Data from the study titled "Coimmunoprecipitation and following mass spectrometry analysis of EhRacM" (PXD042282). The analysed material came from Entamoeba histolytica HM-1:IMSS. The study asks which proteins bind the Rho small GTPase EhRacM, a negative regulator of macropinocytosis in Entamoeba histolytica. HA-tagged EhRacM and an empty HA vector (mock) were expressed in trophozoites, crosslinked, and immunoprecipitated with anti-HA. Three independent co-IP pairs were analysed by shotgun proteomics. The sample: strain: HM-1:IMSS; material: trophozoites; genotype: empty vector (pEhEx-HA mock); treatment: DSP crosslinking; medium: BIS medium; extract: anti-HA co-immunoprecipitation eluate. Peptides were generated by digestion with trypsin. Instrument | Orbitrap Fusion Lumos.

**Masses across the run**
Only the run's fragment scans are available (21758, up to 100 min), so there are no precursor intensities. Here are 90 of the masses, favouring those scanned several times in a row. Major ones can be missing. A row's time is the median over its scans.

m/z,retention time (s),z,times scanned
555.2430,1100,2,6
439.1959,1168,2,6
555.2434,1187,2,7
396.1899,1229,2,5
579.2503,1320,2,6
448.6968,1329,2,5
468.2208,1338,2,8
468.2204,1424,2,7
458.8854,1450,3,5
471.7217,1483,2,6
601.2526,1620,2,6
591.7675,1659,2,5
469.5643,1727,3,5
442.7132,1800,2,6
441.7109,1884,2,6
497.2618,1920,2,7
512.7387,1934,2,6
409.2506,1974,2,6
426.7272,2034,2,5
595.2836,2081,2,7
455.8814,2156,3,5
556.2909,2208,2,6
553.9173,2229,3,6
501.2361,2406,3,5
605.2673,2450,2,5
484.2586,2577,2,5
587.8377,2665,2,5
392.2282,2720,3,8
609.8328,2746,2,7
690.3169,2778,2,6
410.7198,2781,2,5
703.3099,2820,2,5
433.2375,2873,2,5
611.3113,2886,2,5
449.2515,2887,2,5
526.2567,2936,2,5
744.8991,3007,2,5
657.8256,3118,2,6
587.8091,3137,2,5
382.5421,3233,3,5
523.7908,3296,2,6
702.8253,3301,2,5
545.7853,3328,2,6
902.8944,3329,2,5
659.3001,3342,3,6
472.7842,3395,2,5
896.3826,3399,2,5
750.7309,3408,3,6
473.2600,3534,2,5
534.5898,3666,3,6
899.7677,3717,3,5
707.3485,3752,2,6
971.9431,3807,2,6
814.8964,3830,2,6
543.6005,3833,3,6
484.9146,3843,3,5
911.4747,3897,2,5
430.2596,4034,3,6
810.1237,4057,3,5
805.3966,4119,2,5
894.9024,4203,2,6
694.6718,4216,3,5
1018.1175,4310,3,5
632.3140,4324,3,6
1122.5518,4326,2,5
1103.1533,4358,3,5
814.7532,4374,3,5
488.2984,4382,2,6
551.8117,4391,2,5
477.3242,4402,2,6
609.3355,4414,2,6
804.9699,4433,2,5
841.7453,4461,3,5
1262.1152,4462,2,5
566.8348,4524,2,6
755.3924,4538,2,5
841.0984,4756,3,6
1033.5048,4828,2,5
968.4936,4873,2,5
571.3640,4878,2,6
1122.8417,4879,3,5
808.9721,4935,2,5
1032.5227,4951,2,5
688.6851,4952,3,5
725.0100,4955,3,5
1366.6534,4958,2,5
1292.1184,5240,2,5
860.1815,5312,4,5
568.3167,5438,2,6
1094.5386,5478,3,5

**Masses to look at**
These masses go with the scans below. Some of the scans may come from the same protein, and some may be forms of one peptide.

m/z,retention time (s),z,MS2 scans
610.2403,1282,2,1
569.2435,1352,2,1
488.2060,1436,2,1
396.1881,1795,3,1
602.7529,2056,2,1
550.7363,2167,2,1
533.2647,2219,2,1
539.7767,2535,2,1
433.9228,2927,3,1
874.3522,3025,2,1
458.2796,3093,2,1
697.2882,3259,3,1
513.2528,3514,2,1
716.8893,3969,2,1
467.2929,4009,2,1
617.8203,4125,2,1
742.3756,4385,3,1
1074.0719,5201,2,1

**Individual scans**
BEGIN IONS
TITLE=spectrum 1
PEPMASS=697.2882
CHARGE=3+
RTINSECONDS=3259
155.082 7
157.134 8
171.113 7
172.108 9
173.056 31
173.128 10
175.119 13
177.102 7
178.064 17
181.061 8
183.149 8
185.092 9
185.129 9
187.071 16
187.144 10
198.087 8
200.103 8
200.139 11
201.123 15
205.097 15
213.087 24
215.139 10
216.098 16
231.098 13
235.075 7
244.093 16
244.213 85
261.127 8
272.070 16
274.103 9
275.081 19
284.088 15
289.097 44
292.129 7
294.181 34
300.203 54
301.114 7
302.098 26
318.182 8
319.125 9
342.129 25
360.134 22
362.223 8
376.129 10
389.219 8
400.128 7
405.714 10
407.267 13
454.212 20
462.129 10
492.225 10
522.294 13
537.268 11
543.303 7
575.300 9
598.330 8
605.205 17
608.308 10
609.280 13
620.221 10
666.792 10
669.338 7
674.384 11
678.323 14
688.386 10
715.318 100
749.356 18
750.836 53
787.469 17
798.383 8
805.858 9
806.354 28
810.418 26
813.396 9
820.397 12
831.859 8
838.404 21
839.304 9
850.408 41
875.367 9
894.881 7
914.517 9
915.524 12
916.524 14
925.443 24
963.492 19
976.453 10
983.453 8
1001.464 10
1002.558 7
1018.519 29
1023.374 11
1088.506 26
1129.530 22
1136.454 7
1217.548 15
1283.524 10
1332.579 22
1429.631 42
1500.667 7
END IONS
Fragment assignments: 294.181 [y2], 407.267 [y3], 522.294 [y4], 810.418 [y6], 405.714 [y6^2+], 925.443 [y7], 1088.506 [y8], 1217.548 [y9], 609.280 [y9^2+], 1332.579 [y10], 666.792 [y10^2+], 1429.631 [y11], 715.318 [y11^2+], 1500.667 [y12], 750.836 [y12^2+], 894.881 [y14^2+], 173.056 [b2], 302.098 [b3], 462.129 [b4], 805.858 [y13-18^2+], 806.354 [y13-17^2+], 284.088 [b3-18], 274.103 [a3], 342.129 [int(PDE)], 360.134 [int(C[+57.0215]QA)], 620.221 [int(PDEYD)]
Peptide matches:
1) DGEC[+57.0215]QAPDEYDC[+57.0215]KDLFK	0.99
Source protein: Gal/GalNAc lectin heavy subunit, putative (EHI_046650, C4M7A1)

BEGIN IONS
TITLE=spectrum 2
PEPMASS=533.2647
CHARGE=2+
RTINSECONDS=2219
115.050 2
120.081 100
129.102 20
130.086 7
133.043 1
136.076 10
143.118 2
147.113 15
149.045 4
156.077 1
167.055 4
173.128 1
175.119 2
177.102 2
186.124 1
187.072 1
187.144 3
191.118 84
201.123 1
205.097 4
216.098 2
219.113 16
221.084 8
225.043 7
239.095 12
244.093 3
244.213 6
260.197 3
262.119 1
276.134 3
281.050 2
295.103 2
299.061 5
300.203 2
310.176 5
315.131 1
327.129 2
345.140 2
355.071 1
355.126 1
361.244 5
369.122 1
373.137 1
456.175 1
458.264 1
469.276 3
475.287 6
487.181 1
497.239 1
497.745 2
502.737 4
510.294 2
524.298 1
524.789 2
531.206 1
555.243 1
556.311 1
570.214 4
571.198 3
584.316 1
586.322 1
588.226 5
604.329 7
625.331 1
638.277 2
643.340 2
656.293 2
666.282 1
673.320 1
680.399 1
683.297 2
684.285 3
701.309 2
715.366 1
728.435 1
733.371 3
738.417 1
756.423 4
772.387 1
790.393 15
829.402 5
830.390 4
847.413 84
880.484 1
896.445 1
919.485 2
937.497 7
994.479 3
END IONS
Fragment assignments: 147.113 [y1], 260.197 [y2], 361.244 [y3], 475.287 [y4], 604.329 [y5], 733.371 [y6], 790.393 [y7], 847.413 [y8], 994.479 [y9], 497.745 [y9^2+], 219.113 [b2], 276.134 [b3], 129.102 [y1-18], 130.086 [y1-17], 458.264 [y4-17], 586.322 [y5-18], 715.366 [y6-18], 772.387 [y7-18], 829.402 [y8-18], 830.390 [y8-17], 191.118 [a2], 115.050 [int(GG)], 177.102 [int(FG-28)], 187.072 [int(GE)], 205.097 [int(FG)], 216.098 [int(NT)], 244.093 [int(EN)], 262.119 [int(FGG)], 327.129 [int(ENT-18)], 345.140 [int(ENT)], 355.126 [int(EEN-18)], 373.137 [int(EEN)], 120.081 [imm F]
Peptide matches:
1) AFGGEENTLK	0.99
Source protein: Alkyl sulfatase, putative (EHI_086530, C4M8Z0)
Probable co-eluting peptide: KGAEGISIYK (2+), giving 186.124 [b2], 310.176 [y2], 510.294 [y4], 556.311 [b6], 643.340 [b7], 680.399 [y6], 756.423 [b8], 919.485 [b9], 937.497 [y9]

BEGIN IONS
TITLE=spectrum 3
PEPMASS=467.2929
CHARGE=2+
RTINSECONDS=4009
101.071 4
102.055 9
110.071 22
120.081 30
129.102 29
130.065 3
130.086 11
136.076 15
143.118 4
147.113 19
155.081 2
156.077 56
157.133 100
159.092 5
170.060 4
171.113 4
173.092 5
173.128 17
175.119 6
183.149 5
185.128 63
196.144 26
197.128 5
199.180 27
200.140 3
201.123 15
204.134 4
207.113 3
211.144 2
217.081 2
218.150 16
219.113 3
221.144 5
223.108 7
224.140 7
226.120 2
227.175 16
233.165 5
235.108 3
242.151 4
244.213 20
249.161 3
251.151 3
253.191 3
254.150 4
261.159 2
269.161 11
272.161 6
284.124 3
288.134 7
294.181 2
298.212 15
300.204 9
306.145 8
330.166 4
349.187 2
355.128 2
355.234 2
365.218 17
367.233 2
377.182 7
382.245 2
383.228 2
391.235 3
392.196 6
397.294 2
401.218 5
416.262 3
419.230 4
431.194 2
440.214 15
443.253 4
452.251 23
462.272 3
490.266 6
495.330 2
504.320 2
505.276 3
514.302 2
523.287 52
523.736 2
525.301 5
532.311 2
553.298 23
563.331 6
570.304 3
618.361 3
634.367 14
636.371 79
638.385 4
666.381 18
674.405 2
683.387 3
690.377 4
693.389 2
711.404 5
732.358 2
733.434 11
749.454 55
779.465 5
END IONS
Fragment assignments: 147.113 [y1], 218.150 [y2], 365.218 [y3], 452.251 [y4], 523.287 [y5], 636.371 [y6], 749.454 [y7], 185.128 [b2], 298.212 [b3], 129.102 [y1-18], 130.086 [y1-17], 200.140 [y2-18], 201.123 [y2-17], 505.276 [y5-18], 618.361 [y6-18], 157.133 [a2], 199.180 [int(LI-28)], 207.113 [int(SF-28)], 219.113 [int(FA)], 227.175 [int(LI)], 235.108 [int(SF)], 254.150 [int(LAS-18)], 272.161 [int(LAS)], 288.134 [int(ASF-18)], 306.145 [int(ASF)], 377.182 [int(ASFA)], 419.230 [int(LASF)], 120.081 [imm F]
Peptide matches:
1) ALILASFAK	0.99
Source protein: Alkyl sulfatase, putative (EHI_086530, C4M8Z0)

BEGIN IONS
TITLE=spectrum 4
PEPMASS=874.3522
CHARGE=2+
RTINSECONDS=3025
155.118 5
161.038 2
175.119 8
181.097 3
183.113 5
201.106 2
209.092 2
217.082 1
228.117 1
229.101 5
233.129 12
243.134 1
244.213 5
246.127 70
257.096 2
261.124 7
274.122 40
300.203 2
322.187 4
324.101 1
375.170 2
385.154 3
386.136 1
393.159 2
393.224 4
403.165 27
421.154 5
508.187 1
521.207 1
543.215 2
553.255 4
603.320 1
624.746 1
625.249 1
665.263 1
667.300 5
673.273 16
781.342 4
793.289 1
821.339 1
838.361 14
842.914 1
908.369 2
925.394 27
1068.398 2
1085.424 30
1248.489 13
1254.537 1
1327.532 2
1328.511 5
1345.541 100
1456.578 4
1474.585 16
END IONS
Fragment assignments: 175.119 [y1], 322.187 [y2], 393.224 [y3], 553.255 [y4], 667.300 [y5], 781.342 [y6], 838.361 [y7], 925.394 [y8], 1085.424 [y9], 543.215 [y9^2+], 1248.489 [y10], 624.746 [y10^2+], 1345.541 [y11], 673.273 [y11^2+], 1474.585 [y12], 274.122 [b2], 403.165 [b3], 821.339 [y7-17], 908.369 [y8-17], 1068.398 [y9-17], 1327.532 [y11-18], 1328.511 [y11-17], 1456.578 [y12-18], 385.154 [b3-18], 246.127 [a2], 375.170 [a3], 233.129 [int(PY-28)], 243.134 [int(LE)], 261.124 [int(PY)], 324.101 [int(YC[+57.0215])], 421.154 [int(PYC[+57.0215])], 508.187 [int(PYC[+57.0215]S)], 625.249 [y10^2+ M+1]
Peptide matches:
1) C[+57.0215]LEPYC[+57.0215]SGNNC[+57.0215]AFR	0.99
Source protein: Gal/GalNAc lectin heavy subunit, putative (EHI_046650, C4M7A1)

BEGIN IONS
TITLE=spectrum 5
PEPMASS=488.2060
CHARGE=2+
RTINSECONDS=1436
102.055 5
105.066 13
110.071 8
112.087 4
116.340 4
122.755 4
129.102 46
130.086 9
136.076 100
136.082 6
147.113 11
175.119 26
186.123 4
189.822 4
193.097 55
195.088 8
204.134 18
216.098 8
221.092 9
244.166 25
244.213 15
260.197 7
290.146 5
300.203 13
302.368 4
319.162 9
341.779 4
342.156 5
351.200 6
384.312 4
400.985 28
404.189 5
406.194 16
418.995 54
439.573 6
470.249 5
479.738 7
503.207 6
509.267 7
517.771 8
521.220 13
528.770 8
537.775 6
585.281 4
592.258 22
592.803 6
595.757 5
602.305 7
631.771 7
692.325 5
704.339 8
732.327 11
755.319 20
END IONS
Fragment assignments: 147.113 [y1], 204.134 [y2], 319.162 [y3], 406.194 [y4], 521.220 [y5], 592.258 [y6], 755.319 [y7], 221.092 [b2], 129.102 [y1-18], 130.086 [y1-17], 186.123 [y2-18], 195.088 [y4-17^2+], 503.207 [y5-18], 193.097 [a2], 136.076 [imm Y]
Peptide matches:
1) GYYADSN[+0.9840]GK	0.99
Source protein: Alkyl sulfatase, putative (EHI_086530, C4M8Z0)

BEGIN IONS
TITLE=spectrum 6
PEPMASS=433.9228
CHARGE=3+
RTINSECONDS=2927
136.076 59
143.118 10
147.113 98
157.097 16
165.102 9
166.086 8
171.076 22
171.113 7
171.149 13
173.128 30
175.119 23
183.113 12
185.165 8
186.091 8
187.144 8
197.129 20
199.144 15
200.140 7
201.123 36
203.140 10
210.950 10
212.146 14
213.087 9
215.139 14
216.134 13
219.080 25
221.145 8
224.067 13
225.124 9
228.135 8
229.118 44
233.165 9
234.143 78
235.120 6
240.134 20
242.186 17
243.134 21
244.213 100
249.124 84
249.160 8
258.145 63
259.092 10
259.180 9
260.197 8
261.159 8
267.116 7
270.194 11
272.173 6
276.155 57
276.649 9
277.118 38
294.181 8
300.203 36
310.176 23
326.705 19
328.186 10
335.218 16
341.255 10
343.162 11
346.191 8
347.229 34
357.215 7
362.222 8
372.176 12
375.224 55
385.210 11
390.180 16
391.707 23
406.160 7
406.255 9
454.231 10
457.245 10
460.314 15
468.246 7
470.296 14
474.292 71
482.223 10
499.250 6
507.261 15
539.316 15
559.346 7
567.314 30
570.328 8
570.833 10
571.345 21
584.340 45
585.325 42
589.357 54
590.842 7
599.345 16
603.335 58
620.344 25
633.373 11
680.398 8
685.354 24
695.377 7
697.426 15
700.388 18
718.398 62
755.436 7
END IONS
Fragment assignments: 147.113 [y1], 276.155 [y2], 375.224 [y3], 474.292 [y4], 603.335 [y5], 242.186 [b2], 341.255 [b3], 470.296 [b4], 584.340 [b5], 697.426 [b6], 258.145 [y2-18], 357.215 [y3-18], 585.325 [y5-18], 567.314 [b5-17], 680.398 [b6-17], 310.176 [int(EVV-18)], 328.186 [int(EVV)], 343.162 [int(VEN)]
Peptide matches:
1) LKVENIEVVEK	0.99
Source protein: Alkyl sulfatase, putative (EHI_086530, C4M8Z0)

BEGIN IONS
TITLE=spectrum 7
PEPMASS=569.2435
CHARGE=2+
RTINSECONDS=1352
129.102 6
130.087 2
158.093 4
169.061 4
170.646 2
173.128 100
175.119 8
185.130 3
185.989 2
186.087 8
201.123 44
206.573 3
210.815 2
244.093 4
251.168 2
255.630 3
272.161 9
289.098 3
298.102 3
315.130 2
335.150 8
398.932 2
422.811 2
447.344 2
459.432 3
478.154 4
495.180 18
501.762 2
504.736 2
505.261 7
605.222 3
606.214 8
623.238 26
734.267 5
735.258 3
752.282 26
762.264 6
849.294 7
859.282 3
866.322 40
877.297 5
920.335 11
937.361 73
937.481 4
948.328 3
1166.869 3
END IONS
Fragment assignments: 175.119 [y1], 335.150 [y2], 495.180 [y3], 623.238 [y4], 752.282 [y5], 866.322 [y6], 937.361 [y7], 201.123 [b2], 272.161 [b3], 158.093 [y1-17], 478.154 [y3-17], 606.214 [y4-17], 734.267 [y5-18], 735.258 [y5-17], 849.294 [y6-17], 920.335 [y7-17], 173.128 [a2], 185.130 [int(LA)], 186.087 [int(AN)], 244.093 [int(NE)], 289.098 [int(QC[+57.0215])], 315.130 [int(ANE)]
Peptide matches:
1) SLANEQC[+57.0215]C[+57.0215]R	0.99
Source protein: Alkyl sulfatase, putative (EHI_086530, C4M8Z0)

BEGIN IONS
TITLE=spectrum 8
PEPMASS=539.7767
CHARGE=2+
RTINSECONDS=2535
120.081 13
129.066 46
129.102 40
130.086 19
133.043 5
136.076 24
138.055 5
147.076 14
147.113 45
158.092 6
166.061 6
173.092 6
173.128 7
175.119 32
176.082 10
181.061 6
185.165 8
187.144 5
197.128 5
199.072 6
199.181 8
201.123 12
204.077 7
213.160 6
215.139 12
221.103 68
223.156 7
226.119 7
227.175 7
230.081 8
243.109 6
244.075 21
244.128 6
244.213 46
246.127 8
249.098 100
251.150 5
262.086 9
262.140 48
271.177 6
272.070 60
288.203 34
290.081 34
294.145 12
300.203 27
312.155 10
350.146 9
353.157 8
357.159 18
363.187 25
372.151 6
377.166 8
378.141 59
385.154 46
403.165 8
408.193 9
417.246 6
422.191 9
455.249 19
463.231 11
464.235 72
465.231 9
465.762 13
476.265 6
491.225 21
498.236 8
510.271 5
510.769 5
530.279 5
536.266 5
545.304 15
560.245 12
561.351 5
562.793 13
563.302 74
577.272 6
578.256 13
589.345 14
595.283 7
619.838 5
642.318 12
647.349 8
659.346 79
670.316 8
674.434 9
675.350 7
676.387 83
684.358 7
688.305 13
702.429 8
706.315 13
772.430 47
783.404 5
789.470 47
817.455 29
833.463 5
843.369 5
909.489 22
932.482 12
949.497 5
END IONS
Fragment assignments: 147.113 [y1], 262.140 [y2], 363.187 [y3], 464.235 [y4], 563.302 [y5], 676.387 [y6], 789.470 [y7], 949.497 [y8], 290.081 [b2], 403.165 [b3], 129.102 [y1-18], 130.086 [y1-17], 244.128 [y2-18], 932.482 [y8-17], 272.070 [b2-18], 385.154 [b3-18], 498.236 [b4-18], 262.086 [a2], 133.043 [imm C(cam)]
Peptide matches:
1) EC[+57.0215]ILVTTDK	0.99
Source protein: Gal/GalNAc lectin heavy subunit, putative (EHI_046650, C4M7A1)
Probable co-eluting peptide: RGYVIIDDK (2+), giving 377.166 [y3], 476.265 [b4], 589.345 [b5], 702.429 [b6], 817.455 [b7]

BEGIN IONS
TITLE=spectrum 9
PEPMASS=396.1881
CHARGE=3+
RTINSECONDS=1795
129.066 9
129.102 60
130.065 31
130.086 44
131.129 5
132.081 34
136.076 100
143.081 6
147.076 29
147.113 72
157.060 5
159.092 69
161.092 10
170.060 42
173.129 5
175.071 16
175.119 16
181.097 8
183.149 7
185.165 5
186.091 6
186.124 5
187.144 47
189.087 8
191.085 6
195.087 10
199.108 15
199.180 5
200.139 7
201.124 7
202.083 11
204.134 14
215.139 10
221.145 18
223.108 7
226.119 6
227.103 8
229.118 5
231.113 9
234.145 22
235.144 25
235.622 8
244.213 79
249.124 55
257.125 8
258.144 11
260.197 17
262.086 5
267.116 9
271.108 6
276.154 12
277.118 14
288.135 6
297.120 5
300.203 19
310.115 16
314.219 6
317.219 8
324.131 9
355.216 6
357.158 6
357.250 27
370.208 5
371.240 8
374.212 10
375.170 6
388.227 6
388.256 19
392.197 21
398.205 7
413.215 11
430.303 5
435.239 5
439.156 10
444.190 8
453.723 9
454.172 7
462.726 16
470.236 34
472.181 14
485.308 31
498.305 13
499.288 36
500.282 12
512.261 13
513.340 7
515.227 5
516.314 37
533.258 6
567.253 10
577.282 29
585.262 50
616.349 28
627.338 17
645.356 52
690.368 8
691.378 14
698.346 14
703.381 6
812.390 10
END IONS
Fragment assignments: 147.113 [y1], 276.154 [y2], 413.215 [y3], 470.236 [y4], 235.622 [y4^2+], 585.262 [y5], 698.346 [y6], 812.390 [y7], 288.135 [b2], 375.170 [b3], 129.102 [y1-18], 130.086 [y1-17], 258.144 [y2-18], 567.253 [y5-18], 357.158 [b3-18], 472.181 [b4-17], 310.115 [int(DGH)], 324.131 [int(GHE)], 439.156 [int(DGHE)], 159.092 [imm W]
Peptide matches:
1) WTSNIDGHEK	0.99
Source protein: Gal/GalNAc lectin heavy subunit, putative (EHI_046650, C4M7A1)

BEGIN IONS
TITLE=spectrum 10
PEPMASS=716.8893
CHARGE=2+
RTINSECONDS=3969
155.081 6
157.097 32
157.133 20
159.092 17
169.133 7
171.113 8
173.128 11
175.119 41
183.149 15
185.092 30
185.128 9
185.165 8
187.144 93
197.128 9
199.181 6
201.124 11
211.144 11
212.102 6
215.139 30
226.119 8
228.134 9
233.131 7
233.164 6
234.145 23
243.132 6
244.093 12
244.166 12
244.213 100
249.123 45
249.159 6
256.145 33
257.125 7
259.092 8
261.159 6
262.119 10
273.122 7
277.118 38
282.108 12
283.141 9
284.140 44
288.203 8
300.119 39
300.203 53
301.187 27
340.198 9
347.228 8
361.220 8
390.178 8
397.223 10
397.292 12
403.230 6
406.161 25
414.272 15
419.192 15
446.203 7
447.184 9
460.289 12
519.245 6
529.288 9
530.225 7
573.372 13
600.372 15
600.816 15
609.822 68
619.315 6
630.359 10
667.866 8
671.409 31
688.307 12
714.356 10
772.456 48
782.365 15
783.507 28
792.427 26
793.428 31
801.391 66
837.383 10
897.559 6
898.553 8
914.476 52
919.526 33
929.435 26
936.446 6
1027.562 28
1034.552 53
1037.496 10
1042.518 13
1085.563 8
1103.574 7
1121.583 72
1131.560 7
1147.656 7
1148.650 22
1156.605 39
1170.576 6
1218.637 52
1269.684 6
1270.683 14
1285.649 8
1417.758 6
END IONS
Fragment assignments: 244.166 [y2], 301.187 [y3], 414.272 [y4], 600.372 [y6], 671.409 [y7], 772.456 [y8], 919.526 [y9], 1034.552 [y10], 1121.583 [y11], 1218.637 [y12], 609.822 [y12^2+], 215.139 [b2], 1103.574 [y11-18], 600.816 [y12-18^2+], 197.128 [b2-18], 187.144 [a2], 282.108 [int(PSD-18)], 300.119 [int(PSD)]
Peptide matches:
1) TLPSDFTASVIGPK	0.99
Source protein: Alkyl sulfatase, putative (EHI_086530, C4M8Z0)

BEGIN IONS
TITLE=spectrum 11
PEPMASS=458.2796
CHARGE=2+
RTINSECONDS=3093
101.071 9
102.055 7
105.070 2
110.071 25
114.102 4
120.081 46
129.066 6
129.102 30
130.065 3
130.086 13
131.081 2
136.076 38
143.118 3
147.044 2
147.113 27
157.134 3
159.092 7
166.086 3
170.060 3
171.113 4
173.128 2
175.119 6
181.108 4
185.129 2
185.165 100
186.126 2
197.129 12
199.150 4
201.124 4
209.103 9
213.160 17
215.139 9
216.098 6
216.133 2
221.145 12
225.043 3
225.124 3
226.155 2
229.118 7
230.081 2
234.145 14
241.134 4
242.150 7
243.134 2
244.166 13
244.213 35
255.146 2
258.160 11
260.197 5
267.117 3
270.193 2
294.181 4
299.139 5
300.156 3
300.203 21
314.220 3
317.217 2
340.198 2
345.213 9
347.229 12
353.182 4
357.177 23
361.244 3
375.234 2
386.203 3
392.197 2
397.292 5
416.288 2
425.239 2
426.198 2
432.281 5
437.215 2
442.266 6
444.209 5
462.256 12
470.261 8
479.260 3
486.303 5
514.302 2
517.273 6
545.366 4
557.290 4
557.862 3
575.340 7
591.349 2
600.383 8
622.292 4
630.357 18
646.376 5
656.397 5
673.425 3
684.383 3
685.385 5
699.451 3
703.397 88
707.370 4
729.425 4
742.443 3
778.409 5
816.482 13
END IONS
Fragment assignments: 147.113 [y1], 234.145 [y2], 347.229 [y3], 462.256 [y4], 575.340 [y5], 646.376 [y6], 703.397 [y7], 816.482 [y8], 213.160 [b2], 129.102 [y1-18], 130.086 [y1-17], 216.133 [y2-18], 685.385 [y7-18], 185.165 [a2], 242.150 [int(IGA)], 300.156 [int(AID)], 357.177 [int(GAID)]
Peptide matches:
1) VIGAIDLSK	0.99
Source protein: Alkyl sulfatase, putative (EHI_086530, C4M8Z0)

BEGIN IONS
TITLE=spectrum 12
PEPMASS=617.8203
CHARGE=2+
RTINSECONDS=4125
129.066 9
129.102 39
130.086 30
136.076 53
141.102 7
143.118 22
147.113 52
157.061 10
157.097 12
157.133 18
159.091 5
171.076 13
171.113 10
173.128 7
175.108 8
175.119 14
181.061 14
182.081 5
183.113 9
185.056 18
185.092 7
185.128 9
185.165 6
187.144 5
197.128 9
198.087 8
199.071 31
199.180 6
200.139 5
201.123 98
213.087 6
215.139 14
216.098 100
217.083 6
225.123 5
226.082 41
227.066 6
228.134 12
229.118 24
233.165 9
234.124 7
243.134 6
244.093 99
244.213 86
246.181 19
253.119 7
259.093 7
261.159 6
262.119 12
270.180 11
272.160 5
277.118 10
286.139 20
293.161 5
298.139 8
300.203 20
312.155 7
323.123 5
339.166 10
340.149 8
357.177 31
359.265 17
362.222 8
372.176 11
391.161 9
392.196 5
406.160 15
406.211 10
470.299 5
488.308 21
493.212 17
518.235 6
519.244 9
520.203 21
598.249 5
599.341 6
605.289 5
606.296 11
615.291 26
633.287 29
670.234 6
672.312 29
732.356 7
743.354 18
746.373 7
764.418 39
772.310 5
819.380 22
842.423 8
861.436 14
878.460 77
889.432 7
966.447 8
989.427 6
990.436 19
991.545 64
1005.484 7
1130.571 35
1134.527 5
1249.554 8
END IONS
Fragment assignments: 147.113 [y1], 246.181 [y2], 359.265 [y3], 488.308 [y4], 764.418 [y6], 878.460 [y7], 991.545 [y8], 244.093 [b2], 357.177 [b3], 129.102 [y1-18], 130.086 [y1-17], 470.299 [y4-18], 599.341 [y5-18], 861.436 [y7-17], 226.082 [b2-18], 227.066 [b2-17], 339.166 [b3-18], 340.149 [b3-17], 216.098 [a2], 372.176 [int(EEL)], 391.161 [int(NFE)], 406.160 [int(FEE)], 519.244 [int(FEEL)], 520.203 [int(NFEE)]
Peptide matches:
1) NELNFEELVK	0.99
Source protein: Alkyl sulfatase, putative (EHI_086530, C4M8Z0)
Probable co-eluting peptide: GVLFFGPPGC[+57.0215]GK (2+), giving 157.097 [b2], 270.180 [b3], 518.235 [y5], 615.291 [y6], 672.312 [y7], 819.380 [y8], 966.447 [y9]

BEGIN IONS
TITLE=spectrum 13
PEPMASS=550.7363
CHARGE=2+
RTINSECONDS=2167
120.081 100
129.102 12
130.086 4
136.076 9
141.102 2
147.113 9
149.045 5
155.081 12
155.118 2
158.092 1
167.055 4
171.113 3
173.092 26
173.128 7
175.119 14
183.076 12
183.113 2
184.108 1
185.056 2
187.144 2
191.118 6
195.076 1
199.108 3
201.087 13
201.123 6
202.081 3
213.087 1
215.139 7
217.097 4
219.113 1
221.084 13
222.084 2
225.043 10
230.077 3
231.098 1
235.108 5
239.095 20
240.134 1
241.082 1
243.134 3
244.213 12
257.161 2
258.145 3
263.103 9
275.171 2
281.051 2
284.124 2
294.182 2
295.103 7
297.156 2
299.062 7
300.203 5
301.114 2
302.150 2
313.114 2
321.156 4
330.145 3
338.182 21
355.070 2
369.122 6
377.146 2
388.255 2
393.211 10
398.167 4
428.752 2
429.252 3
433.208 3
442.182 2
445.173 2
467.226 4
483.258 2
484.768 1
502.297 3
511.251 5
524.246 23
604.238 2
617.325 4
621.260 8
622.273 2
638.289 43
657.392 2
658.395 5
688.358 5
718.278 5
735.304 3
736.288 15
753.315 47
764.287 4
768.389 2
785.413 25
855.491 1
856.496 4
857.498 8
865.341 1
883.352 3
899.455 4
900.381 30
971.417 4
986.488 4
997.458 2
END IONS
Fragment assignments: 175.119 [y1], 338.182 [y2], 467.226 [y3], 524.246 [y4], 638.289 [y5], 753.315 [y6], 900.381 [y7], 971.417 [y8], 201.087 [b2], 158.092 [y1-17], 321.156 [y2-17], 621.260 [y5-17], 735.304 [y6-18], 736.288 [y6-17], 883.352 [y7-17], 442.182 [y7-17^2+], 183.076 [b2-18], 330.145 [b3-18], 445.173 [b4-18], 173.092 [a2], 191.118 [int(AF-28)], 202.081 [int(DN-28)], 219.113 [int(AF)], 230.077 [int(DN)], 235.108 [int(FD-28)], 263.103 [int(FD)], 301.114 [int(NGE)], 377.146 [int(FDN)], 120.081 [imm F], 136.076 [imm Y]
Peptide matches:
1) EAFDNGEYR	0.99
Source protein: Alkyl sulfatase, putative (EHI_086530, C4M8Z0)
Probable co-eluting peptide: LSNPADNIQK (2+), giving 147.113 [y1], 201.123 [b2], 275.171 [y2], 388.255 [y3], 483.258 [b5], 502.297 [y4], 617.325 [y5], 688.358 [y6], 785.413 [y7], 899.455 [y8], 986.488 [y9]

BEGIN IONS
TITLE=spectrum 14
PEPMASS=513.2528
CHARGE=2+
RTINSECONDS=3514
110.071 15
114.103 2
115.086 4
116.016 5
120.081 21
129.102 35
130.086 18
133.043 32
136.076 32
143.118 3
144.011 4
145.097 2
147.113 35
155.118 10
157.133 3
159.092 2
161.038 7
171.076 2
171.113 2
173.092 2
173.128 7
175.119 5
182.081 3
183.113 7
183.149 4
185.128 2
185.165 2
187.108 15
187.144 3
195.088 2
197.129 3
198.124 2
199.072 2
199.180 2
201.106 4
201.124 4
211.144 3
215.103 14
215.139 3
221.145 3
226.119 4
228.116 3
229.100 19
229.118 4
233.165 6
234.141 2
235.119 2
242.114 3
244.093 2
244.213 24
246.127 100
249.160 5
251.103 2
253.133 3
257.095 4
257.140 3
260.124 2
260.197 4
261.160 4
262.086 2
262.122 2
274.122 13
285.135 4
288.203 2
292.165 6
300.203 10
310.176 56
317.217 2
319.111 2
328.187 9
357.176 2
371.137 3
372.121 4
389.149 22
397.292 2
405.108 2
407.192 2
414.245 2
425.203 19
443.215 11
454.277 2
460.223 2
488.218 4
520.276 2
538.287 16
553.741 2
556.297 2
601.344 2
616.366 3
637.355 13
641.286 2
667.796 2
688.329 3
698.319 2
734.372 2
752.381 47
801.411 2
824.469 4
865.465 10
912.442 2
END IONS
Fragment assignments: 147.113 [y1], 310.176 [y2], 425.203 [y3], 538.287 [y4], 637.355 [y5], 752.381 [y6], 865.465 [y7], 274.122 [b2], 389.149 [b3], 488.218 [b4], 129.102 [y1-18], 130.086 [y1-17], 292.165 [y2-18], 407.192 [y3-18], 520.276 [y4-18], 734.372 [y6-18], 371.137 [b3-18], 698.319 [b6-18], 133.043 [a1], 246.127 [a2], 460.223 [a4], 187.108 [int(DV-28)], 201.124 [int(LD-28)], 215.103 [int(DV)], 229.118 [int(LD)], 328.187 [int(LDV)], 443.215 [int(DVLD)], 136.076 [imm Y]
Peptide matches:
1) C[+57.0215]LDVLDYK	0.99
Source protein: Gal/GalNAc lectin heavy subunit, putative (EHI_046650, C4M7A1)

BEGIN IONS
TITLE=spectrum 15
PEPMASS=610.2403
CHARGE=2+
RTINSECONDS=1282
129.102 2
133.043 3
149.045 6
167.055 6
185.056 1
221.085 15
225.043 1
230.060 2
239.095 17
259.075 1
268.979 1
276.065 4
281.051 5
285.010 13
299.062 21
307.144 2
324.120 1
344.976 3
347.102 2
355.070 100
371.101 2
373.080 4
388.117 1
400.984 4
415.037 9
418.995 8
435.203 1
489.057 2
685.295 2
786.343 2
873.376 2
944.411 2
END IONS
Fragment assignments: 307.144 [y2], 435.203 [y3], 685.295 [y5], 786.343 [y6], 873.376 [y7], 944.411 [y8], 276.065 [b2], 347.102 [b3], 129.102 [y1-18], 133.043 [a1]
Peptide matches:
1) C[+57.0215]DASTSYQC[+57.0215]K	0.90
Source protein: Gal/GalNAc lectin heavy subunit, putative (EHI_046650, C4M7A1)

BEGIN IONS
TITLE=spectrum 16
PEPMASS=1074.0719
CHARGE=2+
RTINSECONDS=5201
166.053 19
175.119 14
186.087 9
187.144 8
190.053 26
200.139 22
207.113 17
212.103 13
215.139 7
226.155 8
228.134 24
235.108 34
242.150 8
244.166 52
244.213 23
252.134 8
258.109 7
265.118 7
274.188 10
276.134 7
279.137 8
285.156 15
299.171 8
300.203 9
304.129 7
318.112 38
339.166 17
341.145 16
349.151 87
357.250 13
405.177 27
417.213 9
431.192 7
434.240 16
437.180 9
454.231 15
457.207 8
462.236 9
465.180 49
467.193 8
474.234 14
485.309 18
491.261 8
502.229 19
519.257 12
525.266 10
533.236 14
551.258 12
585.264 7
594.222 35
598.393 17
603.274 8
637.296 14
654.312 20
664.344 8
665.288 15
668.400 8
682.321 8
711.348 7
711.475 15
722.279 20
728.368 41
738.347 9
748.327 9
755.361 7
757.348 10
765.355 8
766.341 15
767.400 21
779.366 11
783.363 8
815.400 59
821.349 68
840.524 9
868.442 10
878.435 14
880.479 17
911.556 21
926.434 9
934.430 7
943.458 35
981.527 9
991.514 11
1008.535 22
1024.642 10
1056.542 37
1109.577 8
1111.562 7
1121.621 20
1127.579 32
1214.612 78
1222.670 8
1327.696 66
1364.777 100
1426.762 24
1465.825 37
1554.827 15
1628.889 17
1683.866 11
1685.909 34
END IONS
Fragment assignments: 244.166 [y2], 357.250 [y3], 485.309 [y4], 598.393 [y5], 711.475 [y6], 840.524 [y7], 911.556 [y8], 1024.642 [y9], 1364.777 [y12], 1465.825 [y13], 1628.889 [y14], 1685.909 [y15], 235.108 [b2], 349.151 [b3], 462.236 [b4], 519.257 [b5], 682.321 [b6], 783.363 [b7], 226.155 [y2-18], 502.229 [b5-17], 665.288 [b6-17], 765.355 [b7-18], 766.341 [b7-17], 207.113 [a2], 434.240 [a4], 491.261 [a5], 285.156 [int(NLG)], 299.171 [int(ANL)], 341.145 [int(PNE)], 454.231 [int(PNEI)], 525.266 [int(PNEIA)], 654.312 [int(PNEIAE)]
Peptide matches:
1) YANLGYTPNEIAELIQLPK	0.99
Source protein: Alkyl sulfatase, putative (EHI_086530, C4M8Z0)

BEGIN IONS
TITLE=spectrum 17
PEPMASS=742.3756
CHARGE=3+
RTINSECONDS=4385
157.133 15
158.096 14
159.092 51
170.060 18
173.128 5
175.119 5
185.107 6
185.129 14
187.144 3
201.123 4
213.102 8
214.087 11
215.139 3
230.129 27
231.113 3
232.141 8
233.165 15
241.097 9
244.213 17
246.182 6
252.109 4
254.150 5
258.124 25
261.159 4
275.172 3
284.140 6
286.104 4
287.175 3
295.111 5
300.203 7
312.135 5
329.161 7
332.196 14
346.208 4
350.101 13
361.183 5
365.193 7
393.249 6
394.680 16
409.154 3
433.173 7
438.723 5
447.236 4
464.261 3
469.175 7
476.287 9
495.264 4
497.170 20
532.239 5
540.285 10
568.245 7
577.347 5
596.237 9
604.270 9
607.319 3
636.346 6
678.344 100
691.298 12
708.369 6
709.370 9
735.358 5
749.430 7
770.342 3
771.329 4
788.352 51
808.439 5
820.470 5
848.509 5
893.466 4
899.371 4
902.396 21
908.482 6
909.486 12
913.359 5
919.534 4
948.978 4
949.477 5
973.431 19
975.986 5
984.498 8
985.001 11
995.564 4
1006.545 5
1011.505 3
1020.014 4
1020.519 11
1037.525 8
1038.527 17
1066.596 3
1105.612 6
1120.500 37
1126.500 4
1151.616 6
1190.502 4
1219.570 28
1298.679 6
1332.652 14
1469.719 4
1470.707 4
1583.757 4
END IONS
Fragment assignments: 175.119 [y1], 232.141 [y2], 361.183 [y3], 604.270 [y5], 691.298 [y6], 788.352 [y7], 394.680 [y7^2+], 902.396 [y8], 973.431 [y9], 1120.500 [y10], 1219.570 [y11], 1332.652 [y12], 1469.719 [y13], 735.358 [y13^2+], 1583.757 [y14], 948.978 [y17^2+], 984.498 [y18^2+], 1020.014 [y19^2+], 258.124 [b2], 329.161 [b3], 893.466 [b8], 447.236 [b8^2+], 1006.545 [b9], 1105.612 [b10], 770.342 [y7-18], 771.329 [y7-17], 975.986 [y18-17^2+], 1011.505 [y19-17^2+], 438.723 [b8-17^2+], 495.264 [b9-17^2+], 230.129 [a2], 173.128 [int(TV-28)], 201.123 [int(TV)], 252.109 [int(NH)], 365.193 [int(LNH)], 464.261 [int(VLNH)], 159.092 [imm W], 949.477 [y17^2+ M+1], 985.001 [y18^2+ M+1]
Peptide matches:
1) WAATVLNHLVFANPSNEEGR	0.99
Source protein: Alkyl sulfatase, putative (EHI_086530, C4M8Z0)
Probable co-eluting peptide: AIFIETVTNFAQK (2+), giving 185.129 [b2], 275.172 [y2], 332.196 [b3], 346.208 [y3], 607.319 [y5], 708.369 [y6], 908.482 [y8], 1037.525 [y9]

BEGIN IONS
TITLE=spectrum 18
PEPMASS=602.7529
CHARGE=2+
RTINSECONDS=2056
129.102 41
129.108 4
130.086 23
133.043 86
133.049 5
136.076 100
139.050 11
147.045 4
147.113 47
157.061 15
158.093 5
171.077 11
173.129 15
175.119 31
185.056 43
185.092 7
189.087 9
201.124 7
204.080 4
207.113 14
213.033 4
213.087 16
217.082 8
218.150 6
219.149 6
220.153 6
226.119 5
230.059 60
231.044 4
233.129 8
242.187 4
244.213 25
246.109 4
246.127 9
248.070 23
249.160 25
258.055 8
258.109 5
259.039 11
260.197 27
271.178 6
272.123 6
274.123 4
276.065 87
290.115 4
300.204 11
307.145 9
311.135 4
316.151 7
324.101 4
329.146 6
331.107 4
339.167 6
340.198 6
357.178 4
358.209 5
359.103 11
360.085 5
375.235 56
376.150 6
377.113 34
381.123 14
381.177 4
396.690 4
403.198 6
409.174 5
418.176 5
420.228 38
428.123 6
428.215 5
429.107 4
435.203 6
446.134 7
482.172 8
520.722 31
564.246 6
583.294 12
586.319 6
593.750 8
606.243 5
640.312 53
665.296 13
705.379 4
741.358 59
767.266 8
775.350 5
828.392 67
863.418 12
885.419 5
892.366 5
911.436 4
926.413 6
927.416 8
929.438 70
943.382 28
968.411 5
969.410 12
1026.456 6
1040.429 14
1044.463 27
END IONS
Fragment assignments: 147.113 [y1], 260.197 [y2], 420.228 [y3], 583.294 [y4], 640.312 [y5], 741.358 [y6], 828.392 [y7], 929.438 [y8], 1044.463 [y9], 276.065 [b2], 377.113 [b3], 129.102 [y1-18], 130.086 [y1-17], 242.187 [y2-18], 403.198 [y3-17], 911.436 [y8-18], 1026.456 [y9-18], 258.055 [b2-18], 359.103 [b3-18], 446.134 [b4-18], 767.266 [b7-18], 133.043 [a1], 248.070 [a2], 593.750 [prec-18^2+], 171.077 [int(TS-18)], 189.087 [int(TS)], 217.082 [int(DT)], 246.109 [int(STG)], 246.127 [int(C[+57.0215]I-28)], 274.123 [int(C[+57.0215]I)], 324.101 [int(YC[+57.0215])], 381.123 [int(GYC[+57.0215])], 409.174 [int(STGY)], 482.172 [int(TGYC[+57.0215])], 136.076 [imm Y]
Peptide matches:
1) C[+57.0215]DTSTGYC[+57.0215]IK	0.99
Source protein: Gal/GalNAc lectin heavy subunit, putative (EHI_046650, C4M7A1)
Probable co-eluting peptide: YPDYTEQC[+57.0215]K (2+), giving 307.145 [y2], 376.150 [b3], 435.203 [y3], 564.246 [y4], 665.296 [y5], 943.382 [y7], 1040.429 [y8]

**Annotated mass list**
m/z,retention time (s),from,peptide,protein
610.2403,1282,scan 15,C[+57.0215]DASTSYQC[+57.0215]K,"Gal/GalNAc lectin heavy subunit, putative (C4M7A1)"
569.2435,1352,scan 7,SLANEQC[+57.0215]C[+57.0215]R,"Alkyl sulfatase, putative (C4M8Z0)"
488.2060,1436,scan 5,GYYADSN[+0.9840]GK,"Alkyl sulfatase, putative (C4M8Z0)"
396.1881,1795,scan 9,WTSNIDGHEK,"Gal/GalNAc lectin heavy subunit, putative (C4M7A1)"
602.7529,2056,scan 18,C[+57.0215]DTSTGYC[+57.0215]IK,"Gal/GalNAc lectin heavy subunit, putative (C4M7A1)"
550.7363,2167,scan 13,EAFDNGEYR,"Alkyl sulfatase, putative (C4M8Z0)"
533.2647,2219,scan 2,AFGGEENTLK,"Alkyl sulfatase, putative (C4M8Z0)"
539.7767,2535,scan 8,EC[+57.0215]ILVTTDK,"Gal/GalNAc lectin heavy subunit, putative (C4M7A1)"
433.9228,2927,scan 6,LKVENIEVVEK,"Alkyl sulfatase, putative (C4M8Z0)"
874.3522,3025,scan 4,C[+57.0215]LEPYC[+57.0215]SGNNC[+57.0215]AFR,"Gal/GalNAc lectin heavy subunit, putative (C4M7A1)"
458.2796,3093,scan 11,VIGAIDLSK,"Alkyl sulfatase, putative (C4M8Z0)"
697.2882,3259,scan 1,DGEC[+57.0215]QAPDEYDC[+57.0215]KDLFK,"Gal/GalNAc lectin heavy subunit, putative (C4M7A1)"
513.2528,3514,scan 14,C[+57.0215]LDVLDYK,"Gal/GalNAc lectin heavy subunit, putative (C4M7A1)"
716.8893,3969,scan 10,TLPSDFTASVIGPK,"Alkyl sulfatase, putative (C4M8Z0)"
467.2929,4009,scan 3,ALILASFAK,"Alkyl sulfatase, putative (C4M8Z0)"
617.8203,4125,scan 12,NELNFEELVK,"Alkyl sulfatase, putative (C4M8Z0)"
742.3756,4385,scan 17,WAATVLNHLVFANPSNEEGR,"Alkyl sulfatase, putative (C4M8Z0)"
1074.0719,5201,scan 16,YANLGYTPNEIAELIQLPK,"Alkyl sulfatase, putative (C4M8Z0)"

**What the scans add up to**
- Scans 1, 4, 8, 9, 14, 15 and 18: 7 peptides of Gal/GalNAc lectin heavy subunit, putative (EHI_046650, C4M7A1). These scans cover residues 464-477, 592-601, 688-696, 728-744, 835-842, 987-996 and 1034-1043 of its 1207 residues.
- Scans 2, 3, 5, 6, 7, 10, 11, 12, 13, 16 and 17: 11 peptides of Alkyl sulfatase, putative (EHI_086530, C4M8Z0). These scans cover residues 31-39, 41-50, 356-383, 426-435, 439-467, 564-586 and 599-618 of its 628 residues.